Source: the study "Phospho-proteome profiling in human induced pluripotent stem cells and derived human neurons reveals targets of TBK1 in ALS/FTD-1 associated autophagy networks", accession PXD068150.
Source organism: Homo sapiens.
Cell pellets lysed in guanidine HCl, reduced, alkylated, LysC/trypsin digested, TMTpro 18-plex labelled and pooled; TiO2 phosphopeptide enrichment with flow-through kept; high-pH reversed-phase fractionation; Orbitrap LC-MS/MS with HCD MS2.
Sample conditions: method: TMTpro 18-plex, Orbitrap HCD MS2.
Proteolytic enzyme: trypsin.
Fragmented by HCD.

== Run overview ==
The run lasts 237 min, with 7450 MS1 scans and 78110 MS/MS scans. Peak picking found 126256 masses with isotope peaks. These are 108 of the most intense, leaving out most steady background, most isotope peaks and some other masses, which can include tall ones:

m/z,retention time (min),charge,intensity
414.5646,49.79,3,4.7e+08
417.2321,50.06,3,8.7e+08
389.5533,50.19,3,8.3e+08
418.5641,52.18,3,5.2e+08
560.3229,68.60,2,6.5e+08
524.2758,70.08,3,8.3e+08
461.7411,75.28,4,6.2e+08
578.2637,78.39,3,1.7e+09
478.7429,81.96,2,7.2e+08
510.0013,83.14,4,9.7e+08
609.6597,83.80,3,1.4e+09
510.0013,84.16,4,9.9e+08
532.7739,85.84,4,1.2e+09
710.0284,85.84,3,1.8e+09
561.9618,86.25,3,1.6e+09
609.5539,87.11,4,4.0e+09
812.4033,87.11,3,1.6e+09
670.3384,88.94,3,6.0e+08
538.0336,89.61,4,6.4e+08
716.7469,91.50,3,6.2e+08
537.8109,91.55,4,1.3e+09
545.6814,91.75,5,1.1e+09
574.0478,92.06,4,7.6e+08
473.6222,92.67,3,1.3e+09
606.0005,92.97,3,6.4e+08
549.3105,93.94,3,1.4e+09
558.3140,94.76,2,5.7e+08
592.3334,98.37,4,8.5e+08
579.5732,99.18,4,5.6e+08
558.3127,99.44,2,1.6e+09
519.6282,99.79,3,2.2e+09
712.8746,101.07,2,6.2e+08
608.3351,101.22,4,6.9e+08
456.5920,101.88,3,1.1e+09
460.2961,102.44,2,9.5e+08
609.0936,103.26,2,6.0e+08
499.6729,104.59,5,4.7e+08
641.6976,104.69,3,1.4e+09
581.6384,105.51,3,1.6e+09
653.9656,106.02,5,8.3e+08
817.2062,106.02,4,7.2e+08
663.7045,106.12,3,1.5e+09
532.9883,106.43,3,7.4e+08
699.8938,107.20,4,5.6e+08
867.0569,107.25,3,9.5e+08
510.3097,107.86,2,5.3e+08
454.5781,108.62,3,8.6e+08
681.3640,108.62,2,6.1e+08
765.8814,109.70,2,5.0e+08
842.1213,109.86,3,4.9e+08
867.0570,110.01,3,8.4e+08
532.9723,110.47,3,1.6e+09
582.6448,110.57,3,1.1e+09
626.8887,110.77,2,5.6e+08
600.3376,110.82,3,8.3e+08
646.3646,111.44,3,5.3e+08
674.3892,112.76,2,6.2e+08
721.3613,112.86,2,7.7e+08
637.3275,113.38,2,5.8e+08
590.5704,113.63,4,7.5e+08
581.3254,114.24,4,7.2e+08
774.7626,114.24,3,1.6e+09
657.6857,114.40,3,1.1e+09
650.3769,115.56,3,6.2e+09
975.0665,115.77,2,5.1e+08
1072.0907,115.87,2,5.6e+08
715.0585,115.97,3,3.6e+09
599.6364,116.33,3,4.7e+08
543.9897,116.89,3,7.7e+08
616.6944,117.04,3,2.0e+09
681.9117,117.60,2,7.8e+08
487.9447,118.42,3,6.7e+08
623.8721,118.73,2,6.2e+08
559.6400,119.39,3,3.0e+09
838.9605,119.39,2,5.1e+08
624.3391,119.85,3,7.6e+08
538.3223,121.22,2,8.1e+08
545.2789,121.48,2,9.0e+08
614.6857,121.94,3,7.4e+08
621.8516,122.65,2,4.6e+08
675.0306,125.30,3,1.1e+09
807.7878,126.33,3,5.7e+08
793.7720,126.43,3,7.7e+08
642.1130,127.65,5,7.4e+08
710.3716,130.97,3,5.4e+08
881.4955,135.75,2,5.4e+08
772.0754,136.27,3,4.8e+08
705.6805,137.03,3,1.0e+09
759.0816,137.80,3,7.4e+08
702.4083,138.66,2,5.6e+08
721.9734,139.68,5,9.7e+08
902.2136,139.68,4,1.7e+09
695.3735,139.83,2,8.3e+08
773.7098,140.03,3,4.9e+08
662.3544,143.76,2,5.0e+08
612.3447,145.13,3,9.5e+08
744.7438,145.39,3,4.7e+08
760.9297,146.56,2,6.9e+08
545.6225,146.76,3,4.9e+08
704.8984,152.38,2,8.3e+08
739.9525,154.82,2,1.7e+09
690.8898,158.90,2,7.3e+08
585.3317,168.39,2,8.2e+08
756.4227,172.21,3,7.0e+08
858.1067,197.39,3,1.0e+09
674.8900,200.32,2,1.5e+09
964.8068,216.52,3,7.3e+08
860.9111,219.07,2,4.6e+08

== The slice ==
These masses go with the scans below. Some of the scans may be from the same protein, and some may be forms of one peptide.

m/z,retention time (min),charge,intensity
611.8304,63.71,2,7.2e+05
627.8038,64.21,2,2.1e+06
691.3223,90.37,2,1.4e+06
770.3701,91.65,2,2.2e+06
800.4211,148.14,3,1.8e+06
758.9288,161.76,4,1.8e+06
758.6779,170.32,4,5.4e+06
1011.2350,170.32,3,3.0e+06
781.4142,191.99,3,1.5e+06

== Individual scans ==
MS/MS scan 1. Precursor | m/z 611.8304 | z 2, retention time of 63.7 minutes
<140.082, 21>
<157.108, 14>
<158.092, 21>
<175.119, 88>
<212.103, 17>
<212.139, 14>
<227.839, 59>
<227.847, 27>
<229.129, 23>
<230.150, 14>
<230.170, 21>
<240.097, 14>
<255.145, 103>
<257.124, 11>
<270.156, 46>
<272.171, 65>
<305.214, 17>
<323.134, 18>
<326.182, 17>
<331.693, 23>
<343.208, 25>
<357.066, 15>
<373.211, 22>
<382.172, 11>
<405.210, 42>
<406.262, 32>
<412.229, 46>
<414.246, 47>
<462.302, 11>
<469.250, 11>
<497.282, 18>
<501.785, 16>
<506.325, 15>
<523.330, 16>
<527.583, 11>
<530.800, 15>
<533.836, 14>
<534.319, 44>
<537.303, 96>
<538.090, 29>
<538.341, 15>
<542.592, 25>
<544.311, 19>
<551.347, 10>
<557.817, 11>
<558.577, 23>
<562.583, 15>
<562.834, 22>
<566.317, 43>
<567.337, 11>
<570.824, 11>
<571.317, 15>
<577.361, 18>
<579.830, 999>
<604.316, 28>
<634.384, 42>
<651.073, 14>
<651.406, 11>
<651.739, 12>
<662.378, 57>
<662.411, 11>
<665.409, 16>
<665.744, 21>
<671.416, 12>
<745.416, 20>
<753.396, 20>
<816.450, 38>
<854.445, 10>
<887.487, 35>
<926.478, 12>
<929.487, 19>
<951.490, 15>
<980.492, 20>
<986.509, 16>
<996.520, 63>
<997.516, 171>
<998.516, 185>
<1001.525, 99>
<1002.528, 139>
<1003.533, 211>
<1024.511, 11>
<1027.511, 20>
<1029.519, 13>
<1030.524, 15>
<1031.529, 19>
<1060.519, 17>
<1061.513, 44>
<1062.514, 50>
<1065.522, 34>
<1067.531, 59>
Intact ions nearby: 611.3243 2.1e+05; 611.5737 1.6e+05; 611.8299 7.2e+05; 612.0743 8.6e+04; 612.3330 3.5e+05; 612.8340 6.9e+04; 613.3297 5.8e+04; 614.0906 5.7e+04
Sequence: (tmtpro)-TQQM(ox)AAPR
Estimated confidence: 0.99
Close rivals: none
Peak annotations: 579.830: p-CH4SO 2+, 255.145: y(2)-NH3, 175.119: y(1), 272.171: y(2), 662.378: b(3), 414.246: y(4), 534.319: b(2), 634.384: a(3), 816.450: b(5)-CH4SO, 887.487: b(6)-CH4SO, 406.262: b(1), 343.208: y(3), 158.092: y(1)-NH3, 753.396: y(7)-CH4SO, 745.416: b(4)-CH4SO, 1031.529: b(7)-H2O isotope, 497.282: y(5)-CH4SO, 326.182: y(3)-NH3, 305.214: whole tag, 506.325: a(2), 951.490: b(6), 1030.524: b(7)-H2O, 157.108: y(1)-H2O

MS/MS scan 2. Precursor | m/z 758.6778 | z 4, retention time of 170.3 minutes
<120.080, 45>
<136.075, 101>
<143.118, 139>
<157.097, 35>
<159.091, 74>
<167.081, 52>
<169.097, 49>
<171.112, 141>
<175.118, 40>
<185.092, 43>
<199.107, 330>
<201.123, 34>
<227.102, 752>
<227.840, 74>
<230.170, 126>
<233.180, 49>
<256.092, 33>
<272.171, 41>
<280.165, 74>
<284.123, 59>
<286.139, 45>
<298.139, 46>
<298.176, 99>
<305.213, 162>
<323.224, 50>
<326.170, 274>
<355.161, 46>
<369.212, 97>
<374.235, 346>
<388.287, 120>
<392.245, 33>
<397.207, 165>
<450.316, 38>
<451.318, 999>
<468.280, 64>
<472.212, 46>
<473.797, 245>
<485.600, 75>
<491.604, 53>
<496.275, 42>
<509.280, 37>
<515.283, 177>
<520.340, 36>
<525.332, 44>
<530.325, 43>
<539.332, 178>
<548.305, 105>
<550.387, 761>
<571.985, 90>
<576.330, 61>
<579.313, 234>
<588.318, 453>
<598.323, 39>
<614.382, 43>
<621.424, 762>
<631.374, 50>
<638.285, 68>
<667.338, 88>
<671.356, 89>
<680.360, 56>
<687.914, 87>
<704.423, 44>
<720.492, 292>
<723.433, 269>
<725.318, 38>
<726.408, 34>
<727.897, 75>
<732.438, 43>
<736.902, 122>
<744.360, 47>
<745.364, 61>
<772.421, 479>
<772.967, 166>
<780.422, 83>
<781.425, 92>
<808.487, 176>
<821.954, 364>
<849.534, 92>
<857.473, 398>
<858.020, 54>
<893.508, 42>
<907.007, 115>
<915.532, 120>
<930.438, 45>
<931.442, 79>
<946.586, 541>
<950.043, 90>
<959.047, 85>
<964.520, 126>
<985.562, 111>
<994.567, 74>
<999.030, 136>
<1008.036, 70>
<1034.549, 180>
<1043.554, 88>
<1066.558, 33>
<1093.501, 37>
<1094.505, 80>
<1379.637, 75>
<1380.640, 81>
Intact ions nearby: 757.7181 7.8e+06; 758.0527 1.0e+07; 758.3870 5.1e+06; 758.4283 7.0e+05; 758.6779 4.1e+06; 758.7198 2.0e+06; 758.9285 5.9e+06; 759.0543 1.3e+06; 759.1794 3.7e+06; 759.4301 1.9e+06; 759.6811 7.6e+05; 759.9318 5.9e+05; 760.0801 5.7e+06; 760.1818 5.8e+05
Sequence: (tmtpro)-S(ph)PSSK(tmtpro)PSLAVAVDSAPEVAVK(tmtpro)
Estimated confidence: 0.95
Close rivals: none
Peak annotations: 451.318: y(1), 621.424: y(3), 550.387: y(2), 227.102: PE internal, 946.586: y(6), 772.421: b(9) 2+, 588.318: b(5) 2+, 857.473: b(11) 2+, 821.954: b(10) 2+, 199.107: PE-CO internal, 720.492: y(4), 326.170: PEV internal, 723.433: b(9)-H3PO4 2+, 473.797: y(6) 2+, 579.313: b(5)-H2O 2+, 1034.549: b(15)-H2O 2+, 539.332: b(5)-H3PO4 2+, 808.487: b(11)-H3PO4 2+, 772.967: b(10)-H3PO4 2+, 397.207: APEV internal, 305.213: whole tag, 171.112: AV internal, 143.118: AV-CO internal, 999.030: b(14)-H2O 2+, 964.520: b(13) 2+, 736.902: b(8) 2+, 915.532: b(13)-H3PO4 2+, 907.007: b(12) 2+, 298.176: PSL internal, 369.212: PSLA internal, 849.534: y(5), 671.356: b(7)-H2O 2+, 1043.554: b(15) 2+, 687.914: b(8)-H3PO4 2+, 959.047: b(14)-H3PO4 2+, 727.897: b(8)-H2O 2+, 994.567: b(15)-H3PO4 2+, 280.165: PSL-H2O internal, 1008.036: b(14) 2+, 638.285: b(3)-H2O, 468.280: PSLAV internal, 680.360: b(7) 2+, 858.020: b(12)-H3PO4 2+, 167.081: PS-H2O internal, 631.374: b(7)-H3PO4 2+, 169.097: AP internal, 472.212: b(1), 298.139: APE internal, 286.139: AVD internal, 704.423: PSSK(tmtpro) internal, 185.092: PS internal, 496.275: PEVAV internal, 725.318: b(4)-H2O, 520.340: SK(tmtpro) internal, 157.097: PS-CO internal, 201.123: SL internal

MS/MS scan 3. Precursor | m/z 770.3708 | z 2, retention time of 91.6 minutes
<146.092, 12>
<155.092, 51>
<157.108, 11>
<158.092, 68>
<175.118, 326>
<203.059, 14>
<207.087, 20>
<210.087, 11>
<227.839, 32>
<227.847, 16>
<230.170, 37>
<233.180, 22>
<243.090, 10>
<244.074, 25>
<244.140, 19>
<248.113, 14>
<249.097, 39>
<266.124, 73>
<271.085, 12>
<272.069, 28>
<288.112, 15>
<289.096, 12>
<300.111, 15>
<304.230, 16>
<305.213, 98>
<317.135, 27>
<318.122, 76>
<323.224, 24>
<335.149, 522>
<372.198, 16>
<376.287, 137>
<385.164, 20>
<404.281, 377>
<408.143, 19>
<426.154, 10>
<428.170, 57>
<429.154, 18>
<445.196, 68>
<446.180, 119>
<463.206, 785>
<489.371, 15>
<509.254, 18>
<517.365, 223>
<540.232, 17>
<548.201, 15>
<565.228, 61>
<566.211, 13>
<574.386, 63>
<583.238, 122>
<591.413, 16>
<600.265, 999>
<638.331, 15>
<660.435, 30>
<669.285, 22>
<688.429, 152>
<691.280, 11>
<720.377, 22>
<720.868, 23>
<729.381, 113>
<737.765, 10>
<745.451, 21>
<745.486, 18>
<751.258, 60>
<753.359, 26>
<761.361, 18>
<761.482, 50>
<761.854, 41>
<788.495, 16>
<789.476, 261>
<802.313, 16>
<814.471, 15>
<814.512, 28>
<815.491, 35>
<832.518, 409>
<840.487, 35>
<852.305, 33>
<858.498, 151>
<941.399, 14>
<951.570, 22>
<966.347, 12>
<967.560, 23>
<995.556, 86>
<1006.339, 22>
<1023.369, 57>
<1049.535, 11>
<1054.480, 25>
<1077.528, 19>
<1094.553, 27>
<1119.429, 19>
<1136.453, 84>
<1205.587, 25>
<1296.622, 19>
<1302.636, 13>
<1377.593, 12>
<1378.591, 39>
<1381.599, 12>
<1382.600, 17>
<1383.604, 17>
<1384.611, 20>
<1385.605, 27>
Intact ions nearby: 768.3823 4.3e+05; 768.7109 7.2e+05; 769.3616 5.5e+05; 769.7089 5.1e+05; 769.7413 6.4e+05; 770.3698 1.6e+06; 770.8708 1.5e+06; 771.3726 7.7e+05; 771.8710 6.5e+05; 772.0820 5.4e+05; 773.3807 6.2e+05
Sequence: (tmtpro)-VLGNTC(triox)HQC(cam)R
Estimated confidence: 0.90
Close rivals: none
Peak annotations: 600.265: y(4), 463.206: y(3), 335.149: y(2), 404.281: b(1), 175.118: y(1), 789.476: b(5), 517.365: b(2), 688.429: b(4), 376.287: a(1), 583.238: y(4)-NH3, 446.180: y(3)-NH3, 305.213: whole tag, 1136.453: y(9), 318.122: y(2)-NH3, 266.124: HQ internal, 158.092: y(1)-NH3, 445.196: y(3)-H2O, 574.386: b(3), 751.258: y(5), 1023.369: y(8), 761.482: a(5), 761.854: p-NH3 2+, 852.305: y(6), 660.435: a(4), 317.135: y(2)-H2O, 1205.587: b(8), 1006.339: y(8)-NH3, 1119.429: y(9)-NH3, 1077.528: b(7), 761.361: p-H2O 2+, 489.371: a(2), 289.096: QC(cam) internal, 966.347: y(7), 1049.535: a(7), 157.108: y(1)-H2O, 426.154: HQC(cam) internal

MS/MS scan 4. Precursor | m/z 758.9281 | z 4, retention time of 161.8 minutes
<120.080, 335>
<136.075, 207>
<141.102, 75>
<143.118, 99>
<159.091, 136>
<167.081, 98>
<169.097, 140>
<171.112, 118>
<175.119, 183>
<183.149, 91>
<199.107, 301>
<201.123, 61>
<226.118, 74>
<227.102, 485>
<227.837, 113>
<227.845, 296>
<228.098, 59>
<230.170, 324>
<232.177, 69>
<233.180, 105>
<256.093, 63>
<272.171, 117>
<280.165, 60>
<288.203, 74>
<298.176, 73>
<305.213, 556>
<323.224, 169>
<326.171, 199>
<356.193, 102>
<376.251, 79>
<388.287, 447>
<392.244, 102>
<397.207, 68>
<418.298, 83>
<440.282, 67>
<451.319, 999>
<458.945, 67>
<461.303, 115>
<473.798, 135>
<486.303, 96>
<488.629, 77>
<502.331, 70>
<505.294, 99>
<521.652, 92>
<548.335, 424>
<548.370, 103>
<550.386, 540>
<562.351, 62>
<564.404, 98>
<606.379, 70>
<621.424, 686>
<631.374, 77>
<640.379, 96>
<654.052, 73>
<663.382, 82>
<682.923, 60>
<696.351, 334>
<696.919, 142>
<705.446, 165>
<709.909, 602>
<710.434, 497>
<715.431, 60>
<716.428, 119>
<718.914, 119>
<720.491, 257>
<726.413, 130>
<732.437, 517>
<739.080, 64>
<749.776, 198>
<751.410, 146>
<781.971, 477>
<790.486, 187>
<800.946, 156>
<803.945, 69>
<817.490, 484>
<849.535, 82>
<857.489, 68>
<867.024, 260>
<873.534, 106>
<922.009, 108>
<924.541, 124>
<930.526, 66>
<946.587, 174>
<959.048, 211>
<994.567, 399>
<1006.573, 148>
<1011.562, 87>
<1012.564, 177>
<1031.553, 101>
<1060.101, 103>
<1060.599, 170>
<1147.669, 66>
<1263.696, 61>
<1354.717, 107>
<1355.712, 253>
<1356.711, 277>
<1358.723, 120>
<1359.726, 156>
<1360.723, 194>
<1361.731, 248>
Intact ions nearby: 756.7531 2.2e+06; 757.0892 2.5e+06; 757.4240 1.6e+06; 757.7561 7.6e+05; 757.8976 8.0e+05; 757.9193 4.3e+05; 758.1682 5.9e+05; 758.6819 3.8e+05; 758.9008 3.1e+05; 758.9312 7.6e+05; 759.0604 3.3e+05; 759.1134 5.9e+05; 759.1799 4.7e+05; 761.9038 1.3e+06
Sequence: (tmtpro)-SPSSK(tmtpro)PSLAVAVDS(ph)APEVAVK(tmtpro) as its M+1 isotope
Estimated confidence: 0.99
Close rivals: none
Peak annotations: 451.319: y(1), 621.424: y(3), 305.213: whole tag, 550.386: y(2), 732.437: b(9) 2+, 817.490: b(11) 2+, 781.971: b(10) 2+, 548.335: b(5) 2+, 994.567: b(15)-H3PO4 2+, 867.024: b(12) 2+, 720.491: y(4), 959.048: b(14)-H3PO4 2+, 326.171: PEV internal, 946.587: y(6), 696.919: b(8) 2+, 473.798: y(6) 2+, 924.541: b(13) 2+, 461.303: a(2), 392.244: b(1), 640.379: b(7) 2+, 849.535: y(5), 631.374: b(7)-H2O 2+, 298.176: PSL internal, 397.207: APEV internal, 1263.696: y(19)-NH3 2+, 280.165: PSL-H2O internal

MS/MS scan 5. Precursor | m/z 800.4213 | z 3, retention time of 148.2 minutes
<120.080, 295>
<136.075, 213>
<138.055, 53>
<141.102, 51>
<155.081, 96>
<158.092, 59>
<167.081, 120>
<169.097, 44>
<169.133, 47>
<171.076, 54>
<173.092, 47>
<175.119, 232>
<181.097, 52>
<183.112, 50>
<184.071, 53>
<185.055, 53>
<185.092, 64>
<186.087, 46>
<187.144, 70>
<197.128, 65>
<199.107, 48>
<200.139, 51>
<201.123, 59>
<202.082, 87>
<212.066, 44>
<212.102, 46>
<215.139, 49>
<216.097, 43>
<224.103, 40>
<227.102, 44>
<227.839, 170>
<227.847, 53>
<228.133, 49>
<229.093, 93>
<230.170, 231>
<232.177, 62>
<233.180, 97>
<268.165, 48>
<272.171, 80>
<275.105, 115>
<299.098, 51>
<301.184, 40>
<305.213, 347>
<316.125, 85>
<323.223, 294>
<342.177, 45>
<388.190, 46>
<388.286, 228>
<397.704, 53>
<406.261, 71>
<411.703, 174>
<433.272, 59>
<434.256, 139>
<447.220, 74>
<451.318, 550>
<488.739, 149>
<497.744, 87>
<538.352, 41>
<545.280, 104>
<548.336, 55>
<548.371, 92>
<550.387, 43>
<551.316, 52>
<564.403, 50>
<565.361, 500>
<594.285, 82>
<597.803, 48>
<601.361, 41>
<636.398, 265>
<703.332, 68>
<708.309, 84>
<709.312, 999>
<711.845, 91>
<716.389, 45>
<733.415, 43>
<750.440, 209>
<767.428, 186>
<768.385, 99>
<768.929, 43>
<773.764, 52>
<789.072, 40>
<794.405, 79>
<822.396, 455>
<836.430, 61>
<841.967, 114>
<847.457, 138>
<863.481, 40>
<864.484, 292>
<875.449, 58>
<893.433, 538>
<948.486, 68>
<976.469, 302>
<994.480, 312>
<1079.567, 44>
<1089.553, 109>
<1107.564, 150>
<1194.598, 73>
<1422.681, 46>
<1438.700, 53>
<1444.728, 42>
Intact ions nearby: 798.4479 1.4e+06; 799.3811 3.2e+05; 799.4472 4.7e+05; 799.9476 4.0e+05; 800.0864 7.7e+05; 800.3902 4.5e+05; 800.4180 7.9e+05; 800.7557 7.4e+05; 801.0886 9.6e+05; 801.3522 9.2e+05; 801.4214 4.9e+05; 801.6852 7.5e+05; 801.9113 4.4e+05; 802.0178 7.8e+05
Sequence: (tmtpro)-EC(cam)DIATLSNNLNNANK(tmtpro)
Estimated confidence: 0.99
Close rivals: none
Peak annotations: 709.312: b(3), 451.318: y(1), 893.433: b(5), 565.361: y(2), 822.396: b(4), 305.213: whole tag, 994.480: b(6), 976.469: b(6)-H2O, 864.484: y(5), 636.398: y(3), 750.440: y(4), 1107.564: b(7), 434.256: b(1), 847.457: y(5)-NH3, 1089.553: b(7)-H2O, 155.081: AT-H2O internal, 229.093: NN internal, 202.082: SN internal, 316.125: SNN internal, 594.285: b(2), 794.405: a(4), 1194.598: b(8), 406.261: a(1), 187.144: TL-CO internal, 197.128: TL-H2O internal, 158.092: NA-CO internal, 201.123: LS internal, 548.336: y(2)-NH3, 184.071: SN-H2O internal, 200.139: NL-CO internal, 183.112: LS-H2O internal, 215.139: TL internal, 228.133: NL internal, 173.092: AT internal, 186.087: NA internal, 1422.681: b(10), 342.177: NNL internal, 1079.567: a(7), 733.415: y(4)-NH3

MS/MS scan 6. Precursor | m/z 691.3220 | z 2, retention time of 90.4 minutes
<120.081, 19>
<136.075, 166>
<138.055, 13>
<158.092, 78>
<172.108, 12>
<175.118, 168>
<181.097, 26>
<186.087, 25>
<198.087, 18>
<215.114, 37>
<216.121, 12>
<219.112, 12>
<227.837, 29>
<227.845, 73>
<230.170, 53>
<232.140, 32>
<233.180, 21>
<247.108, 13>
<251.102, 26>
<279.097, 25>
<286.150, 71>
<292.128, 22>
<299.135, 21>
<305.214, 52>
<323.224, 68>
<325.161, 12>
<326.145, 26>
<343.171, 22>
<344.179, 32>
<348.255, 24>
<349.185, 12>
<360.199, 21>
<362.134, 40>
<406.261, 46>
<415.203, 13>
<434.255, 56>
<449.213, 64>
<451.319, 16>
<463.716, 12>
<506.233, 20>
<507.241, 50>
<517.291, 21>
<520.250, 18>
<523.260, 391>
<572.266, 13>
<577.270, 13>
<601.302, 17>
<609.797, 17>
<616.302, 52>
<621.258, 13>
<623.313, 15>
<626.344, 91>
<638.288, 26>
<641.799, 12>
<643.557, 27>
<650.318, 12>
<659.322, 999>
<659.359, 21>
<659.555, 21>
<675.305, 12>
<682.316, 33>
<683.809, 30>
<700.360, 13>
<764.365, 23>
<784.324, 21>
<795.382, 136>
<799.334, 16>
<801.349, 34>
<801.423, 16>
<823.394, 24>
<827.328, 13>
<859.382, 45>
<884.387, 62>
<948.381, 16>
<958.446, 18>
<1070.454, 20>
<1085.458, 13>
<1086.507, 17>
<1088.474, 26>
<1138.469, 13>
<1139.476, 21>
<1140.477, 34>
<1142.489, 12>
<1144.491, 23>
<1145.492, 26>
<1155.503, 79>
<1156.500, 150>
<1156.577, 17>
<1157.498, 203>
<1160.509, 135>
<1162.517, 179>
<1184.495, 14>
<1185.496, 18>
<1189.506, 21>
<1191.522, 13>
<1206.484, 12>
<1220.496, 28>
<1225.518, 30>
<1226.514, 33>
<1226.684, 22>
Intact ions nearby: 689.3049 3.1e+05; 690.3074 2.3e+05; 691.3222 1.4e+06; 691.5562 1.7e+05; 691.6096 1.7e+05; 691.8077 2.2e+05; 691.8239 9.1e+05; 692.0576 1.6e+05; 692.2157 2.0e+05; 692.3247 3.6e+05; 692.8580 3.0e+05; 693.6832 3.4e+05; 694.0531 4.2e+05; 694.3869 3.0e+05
Sequence: (tmtpro)-EM(ox)YDYQGR
Estimated confidence: 0.99
Close rivals: none
Peak annotations: 659.322: p-CH4SO 2+, 523.260: y(4), 175.118: y(1), 136.075: immonium Y, 795.382: b(4)-CH4SO, 158.092: y(1)-NH3, 884.387: y(7)-CH4SO, 434.255: b(1), 305.214: whole tag, 406.261: a(1), 859.382: b(4), 215.114: y(2)-NH3, 801.349: y(6), 682.316: p-H2O 2+, 232.140: y(2), 638.288: y(5), 343.171: y(3)-NH3, 1189.506: b(7)-H2O, 784.324: y(6)-NH3, 360.199: y(3), 517.291: b(2)-CH4SO, 506.233: y(4)-NH3, 958.446: b(5)-CH4SO, 1086.507: b(6)-CH4SO, 948.381: y(7), 621.258: y(5)-NH3

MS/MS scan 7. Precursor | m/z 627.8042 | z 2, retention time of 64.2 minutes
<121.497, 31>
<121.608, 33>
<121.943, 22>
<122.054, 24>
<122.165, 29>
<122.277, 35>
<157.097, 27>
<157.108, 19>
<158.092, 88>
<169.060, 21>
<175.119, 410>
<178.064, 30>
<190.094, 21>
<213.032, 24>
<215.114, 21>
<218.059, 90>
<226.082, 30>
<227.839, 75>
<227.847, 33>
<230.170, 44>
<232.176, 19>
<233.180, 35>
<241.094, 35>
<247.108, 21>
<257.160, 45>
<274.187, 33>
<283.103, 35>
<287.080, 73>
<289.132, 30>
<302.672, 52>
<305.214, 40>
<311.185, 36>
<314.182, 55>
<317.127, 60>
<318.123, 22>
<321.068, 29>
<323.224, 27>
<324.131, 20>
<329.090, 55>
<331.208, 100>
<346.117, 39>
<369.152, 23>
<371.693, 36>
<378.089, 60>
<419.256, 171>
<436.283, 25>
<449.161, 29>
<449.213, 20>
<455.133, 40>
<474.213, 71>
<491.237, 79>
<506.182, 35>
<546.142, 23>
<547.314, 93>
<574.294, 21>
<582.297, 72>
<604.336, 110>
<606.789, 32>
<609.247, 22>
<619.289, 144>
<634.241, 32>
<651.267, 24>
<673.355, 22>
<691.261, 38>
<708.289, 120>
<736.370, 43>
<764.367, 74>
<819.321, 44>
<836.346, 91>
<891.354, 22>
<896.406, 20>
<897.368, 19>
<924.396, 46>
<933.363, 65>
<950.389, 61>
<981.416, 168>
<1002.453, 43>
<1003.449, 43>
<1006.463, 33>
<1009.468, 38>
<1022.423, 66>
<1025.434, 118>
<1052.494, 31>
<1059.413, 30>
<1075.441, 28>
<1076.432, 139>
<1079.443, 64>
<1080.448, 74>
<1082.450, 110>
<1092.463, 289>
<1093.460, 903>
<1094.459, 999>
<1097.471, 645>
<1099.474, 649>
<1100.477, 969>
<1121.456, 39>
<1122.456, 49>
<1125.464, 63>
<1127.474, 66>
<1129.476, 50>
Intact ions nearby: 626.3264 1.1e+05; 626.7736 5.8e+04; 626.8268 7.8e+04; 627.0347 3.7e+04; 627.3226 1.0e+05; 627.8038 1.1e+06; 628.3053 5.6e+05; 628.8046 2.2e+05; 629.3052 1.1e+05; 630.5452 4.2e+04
Sequence: (tmtpro)-NQGC(cam)C(cam)GVR
Estimated confidence: 0.99
Close rivals: none
Peak annotations: 175.119: y(1), 419.256: b(1), 981.416: b(6), 619.289: p-NH3 2+, 708.289: y(6), 604.336: b(3), 331.208: y(3), 547.314: b(2), 836.346: y(7), 158.092: y(1)-NH3, 491.237: y(4), 764.367: b(4), 474.213: y(4)-NH3, 378.089: GC(cam)C(cam) internal, 317.127: C(cam)GV internal, 314.182: y(3)-NH3, 924.396: b(5), 257.160: y(2)-NH3, 819.321: y(7)-NH3, 736.370: a(4), 305.214: whole tag, 346.117: QGC(cam) internal, 691.261: y(6)-NH3, 274.187: y(2), 634.241: y(5)-NH3, 651.267: y(5), 896.406: a(5), 157.108: y(1)-H2O

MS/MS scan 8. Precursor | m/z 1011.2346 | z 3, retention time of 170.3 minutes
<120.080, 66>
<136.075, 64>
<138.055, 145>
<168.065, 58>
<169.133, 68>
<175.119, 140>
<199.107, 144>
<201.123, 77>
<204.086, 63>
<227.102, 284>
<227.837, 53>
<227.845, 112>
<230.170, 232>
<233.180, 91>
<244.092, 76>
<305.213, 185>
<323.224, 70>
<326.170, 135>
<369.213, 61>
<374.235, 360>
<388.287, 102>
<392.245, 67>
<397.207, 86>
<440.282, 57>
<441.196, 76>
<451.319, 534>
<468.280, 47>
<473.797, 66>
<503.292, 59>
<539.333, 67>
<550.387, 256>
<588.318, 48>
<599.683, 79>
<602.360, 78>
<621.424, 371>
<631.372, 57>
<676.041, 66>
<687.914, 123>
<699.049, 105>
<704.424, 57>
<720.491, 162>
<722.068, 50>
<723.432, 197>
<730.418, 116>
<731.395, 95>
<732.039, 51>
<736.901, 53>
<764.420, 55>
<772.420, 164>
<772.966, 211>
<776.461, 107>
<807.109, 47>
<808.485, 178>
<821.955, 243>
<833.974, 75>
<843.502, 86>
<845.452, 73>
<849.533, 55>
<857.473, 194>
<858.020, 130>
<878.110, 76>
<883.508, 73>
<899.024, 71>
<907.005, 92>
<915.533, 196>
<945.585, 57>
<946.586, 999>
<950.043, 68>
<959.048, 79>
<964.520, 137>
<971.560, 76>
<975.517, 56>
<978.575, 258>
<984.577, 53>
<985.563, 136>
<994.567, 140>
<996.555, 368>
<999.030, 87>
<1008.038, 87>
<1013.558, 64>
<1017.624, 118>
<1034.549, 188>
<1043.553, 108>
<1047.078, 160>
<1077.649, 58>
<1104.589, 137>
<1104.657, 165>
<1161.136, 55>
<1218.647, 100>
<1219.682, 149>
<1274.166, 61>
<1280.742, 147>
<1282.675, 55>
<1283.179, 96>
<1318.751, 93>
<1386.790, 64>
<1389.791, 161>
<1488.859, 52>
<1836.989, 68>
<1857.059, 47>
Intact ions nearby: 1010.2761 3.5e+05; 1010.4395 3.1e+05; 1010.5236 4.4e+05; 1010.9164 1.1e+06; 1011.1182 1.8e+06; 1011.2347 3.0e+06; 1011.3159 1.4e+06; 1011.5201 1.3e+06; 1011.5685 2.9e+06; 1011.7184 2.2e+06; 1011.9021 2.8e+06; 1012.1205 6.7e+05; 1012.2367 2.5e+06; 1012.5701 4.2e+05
The same neutral mass as scan 2, at another charge and at about the same time. Recurring here: that scan's b(15) 2+, y(1), y(2), y(3), y(4), y(5), y(6) and y(6) 2+.
Sequence: (tmtpro)-S(ph)PSSK(tmtpro)PSLAVAVDSAPEVAVK(tmtpro)
Estimated confidence: 0.95
Close rivals: none
Peak annotations: 946.586: y(6), 451.319: y(1), 621.424: y(3), 227.102: PE internal, 978.575: p-H3PO4 3+, 550.387: y(2), 821.955: b(10) 2+, 772.966: b(10)-H3PO4 2+, 723.432: b(9)-H3PO4 2+, 915.533: b(13)-H3PO4 2+, 857.473: b(11) 2+, 1034.549: b(15)-H2O 2+, 305.213: whole tag, 808.485: b(11)-H3PO4 2+, 1104.657: y(8), 772.420: b(9) 2+, 720.491: y(4), 1389.791: y(11), 1219.682: y(9), 1280.742: y(20) 2+, 199.107: PE-CO internal, 994.567: b(15)-H3PO4 2+, 964.520: b(13) 2+, 326.170: PEV internal, 858.020: b(12)-H3PO4 2+, 687.914: b(8)-H3PO4 2+, 1017.624: y(7), 1043.553: b(15) 2+, 1283.179: b(20)-NH3 2+ isotope, 1318.751: y(10), 907.005: b(12) 2+, 999.030: b(14)-H2O 2+, 1008.038: b(14) 2+, 397.207: APEV internal, 959.048: b(14)-H3PO4 2+, 201.123: SL internal, 539.333: b(5)-H3PO4 2+, 473.797: y(6) 2+, 369.213: PSLA internal, 1077.649: b(5)-H3PO4, 704.424: PSSK(tmtpro) internal, 631.372: b(7)-H3PO4 2+, 849.533: y(5), 1282.675: b(20)-NH3 2+, 736.901: b(8) 2+, 1488.859: y(12), 588.318: b(5) 2+, 468.280: PSLAV internal, 1857.059: y(16)

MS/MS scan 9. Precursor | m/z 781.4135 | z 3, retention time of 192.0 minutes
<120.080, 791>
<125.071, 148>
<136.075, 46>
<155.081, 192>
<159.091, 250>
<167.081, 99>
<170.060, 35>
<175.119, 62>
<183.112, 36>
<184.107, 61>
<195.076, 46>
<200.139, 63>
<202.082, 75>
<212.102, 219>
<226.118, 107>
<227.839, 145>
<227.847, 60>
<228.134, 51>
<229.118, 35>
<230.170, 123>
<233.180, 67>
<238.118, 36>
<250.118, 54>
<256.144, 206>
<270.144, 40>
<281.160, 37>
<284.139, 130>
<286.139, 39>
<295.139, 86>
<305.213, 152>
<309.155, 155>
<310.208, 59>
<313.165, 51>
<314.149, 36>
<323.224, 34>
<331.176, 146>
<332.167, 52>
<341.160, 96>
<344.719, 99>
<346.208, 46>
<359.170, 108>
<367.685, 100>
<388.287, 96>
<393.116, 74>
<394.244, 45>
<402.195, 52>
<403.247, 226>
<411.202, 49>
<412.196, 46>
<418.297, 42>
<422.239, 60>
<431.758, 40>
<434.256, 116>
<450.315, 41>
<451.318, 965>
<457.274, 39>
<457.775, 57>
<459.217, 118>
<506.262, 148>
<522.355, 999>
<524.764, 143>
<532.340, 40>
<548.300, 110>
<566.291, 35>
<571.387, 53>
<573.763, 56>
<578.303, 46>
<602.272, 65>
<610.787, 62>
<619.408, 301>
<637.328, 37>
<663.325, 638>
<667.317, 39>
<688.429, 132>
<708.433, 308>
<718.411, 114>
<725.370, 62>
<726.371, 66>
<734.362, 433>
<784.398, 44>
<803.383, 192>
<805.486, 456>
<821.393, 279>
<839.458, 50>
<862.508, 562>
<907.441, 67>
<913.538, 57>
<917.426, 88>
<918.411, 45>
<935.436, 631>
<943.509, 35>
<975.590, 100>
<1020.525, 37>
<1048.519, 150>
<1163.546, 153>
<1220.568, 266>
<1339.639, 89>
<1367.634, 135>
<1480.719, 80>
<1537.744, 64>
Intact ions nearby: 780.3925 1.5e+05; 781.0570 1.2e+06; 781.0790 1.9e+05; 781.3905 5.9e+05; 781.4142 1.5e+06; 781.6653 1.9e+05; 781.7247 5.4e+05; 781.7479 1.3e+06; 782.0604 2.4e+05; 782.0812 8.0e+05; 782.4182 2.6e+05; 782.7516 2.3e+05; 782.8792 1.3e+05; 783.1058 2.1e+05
Sequence: (tmtpro)-ENDASNIDGFLGPWAK(tmtpro)
Estimated confidence: 0.99
Close rivals: none
Peak annotations: 522.355: y(2), 451.318: y(1), 120.080: immonium F, 663.325: b(3), 935.436: b(6), 862.508: y(5), 805.486: y(4), 734.362: b(4), 708.433: y(3), 821.393: b(5), 1220.568: b(9), 159.091: immonium W, 403.247: y(4) 2+, 256.144: PW-CO internal, 155.081: GP internal, 803.383: b(5)-H2O, 1163.546: b(8), 305.213: whole tag, 1048.519: b(7), 1367.634: b(10), 284.139: PW internal, 434.256: b(1), 548.300: b(2), 975.590: y(6), 341.160: GPW internal, 1339.639: a(10), 917.426: b(6)-H2O, 1480.719: b(11), 202.082: SN internal, 907.441: a(6), 1537.744: b(12), 200.139: NI-CO internal, 228.134: NI internal, 412.196: GPWA internal, 346.208: y(3)-NH3 2+, 918.411: b(6)-NH3, 431.758: y(5) 2+, 286.139: IDG internal, 1020.525: a(7), 229.118: ID internal

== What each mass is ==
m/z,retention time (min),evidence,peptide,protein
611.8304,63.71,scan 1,(tmtpro)-TQQM(ox)AAPR,CDC40
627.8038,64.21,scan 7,(tmtpro)-NQGC(cam)C(cam)GVR,CDCA7L
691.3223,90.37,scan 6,(tmtpro)-EM(ox)YDYQGR,CDC40
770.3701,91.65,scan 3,(tmtpro)-VLGNTC(triox)HQC(cam)R,CDCA7L
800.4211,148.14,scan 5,(tmtpro)-EC(cam)DIATLSNNLNNANK(tmtpro),TOPORS
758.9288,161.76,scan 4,(tmtpro)-SPSSK(tmtpro)PSLAVAVDS(ph)APEVAVK(tmtpro) as its M+1 isotope,CDC40
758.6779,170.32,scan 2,(tmtpro)-S(ph)PSSK(tmtpro)PSLAVAVDSAPEVAVK(tmtpro),CDC40
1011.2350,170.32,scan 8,(tmtpro)-S(ph)PSSK(tmtpro)PSLAVAVDSAPEVAVK(tmtpro),CDC40
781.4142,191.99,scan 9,(tmtpro)-ENDASNIDGFLGPWAK(tmtpro),CDC40

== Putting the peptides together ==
- Scans 1, 2, 4, 6, 8 and 9: 4 peptides of Pre-mRNA-processing factor 17 (CDC40, O60508). These scans cover residues 43-63, 101-108, 183-198 and 245-252 of its 579 residues.
- Scans 3 and 7: 2 peptides of Cell division cycle-associated 7-like protein (CDCA7L, Q96GN5). These scans cover residues 348-357 and 369-376 of its 454 residues.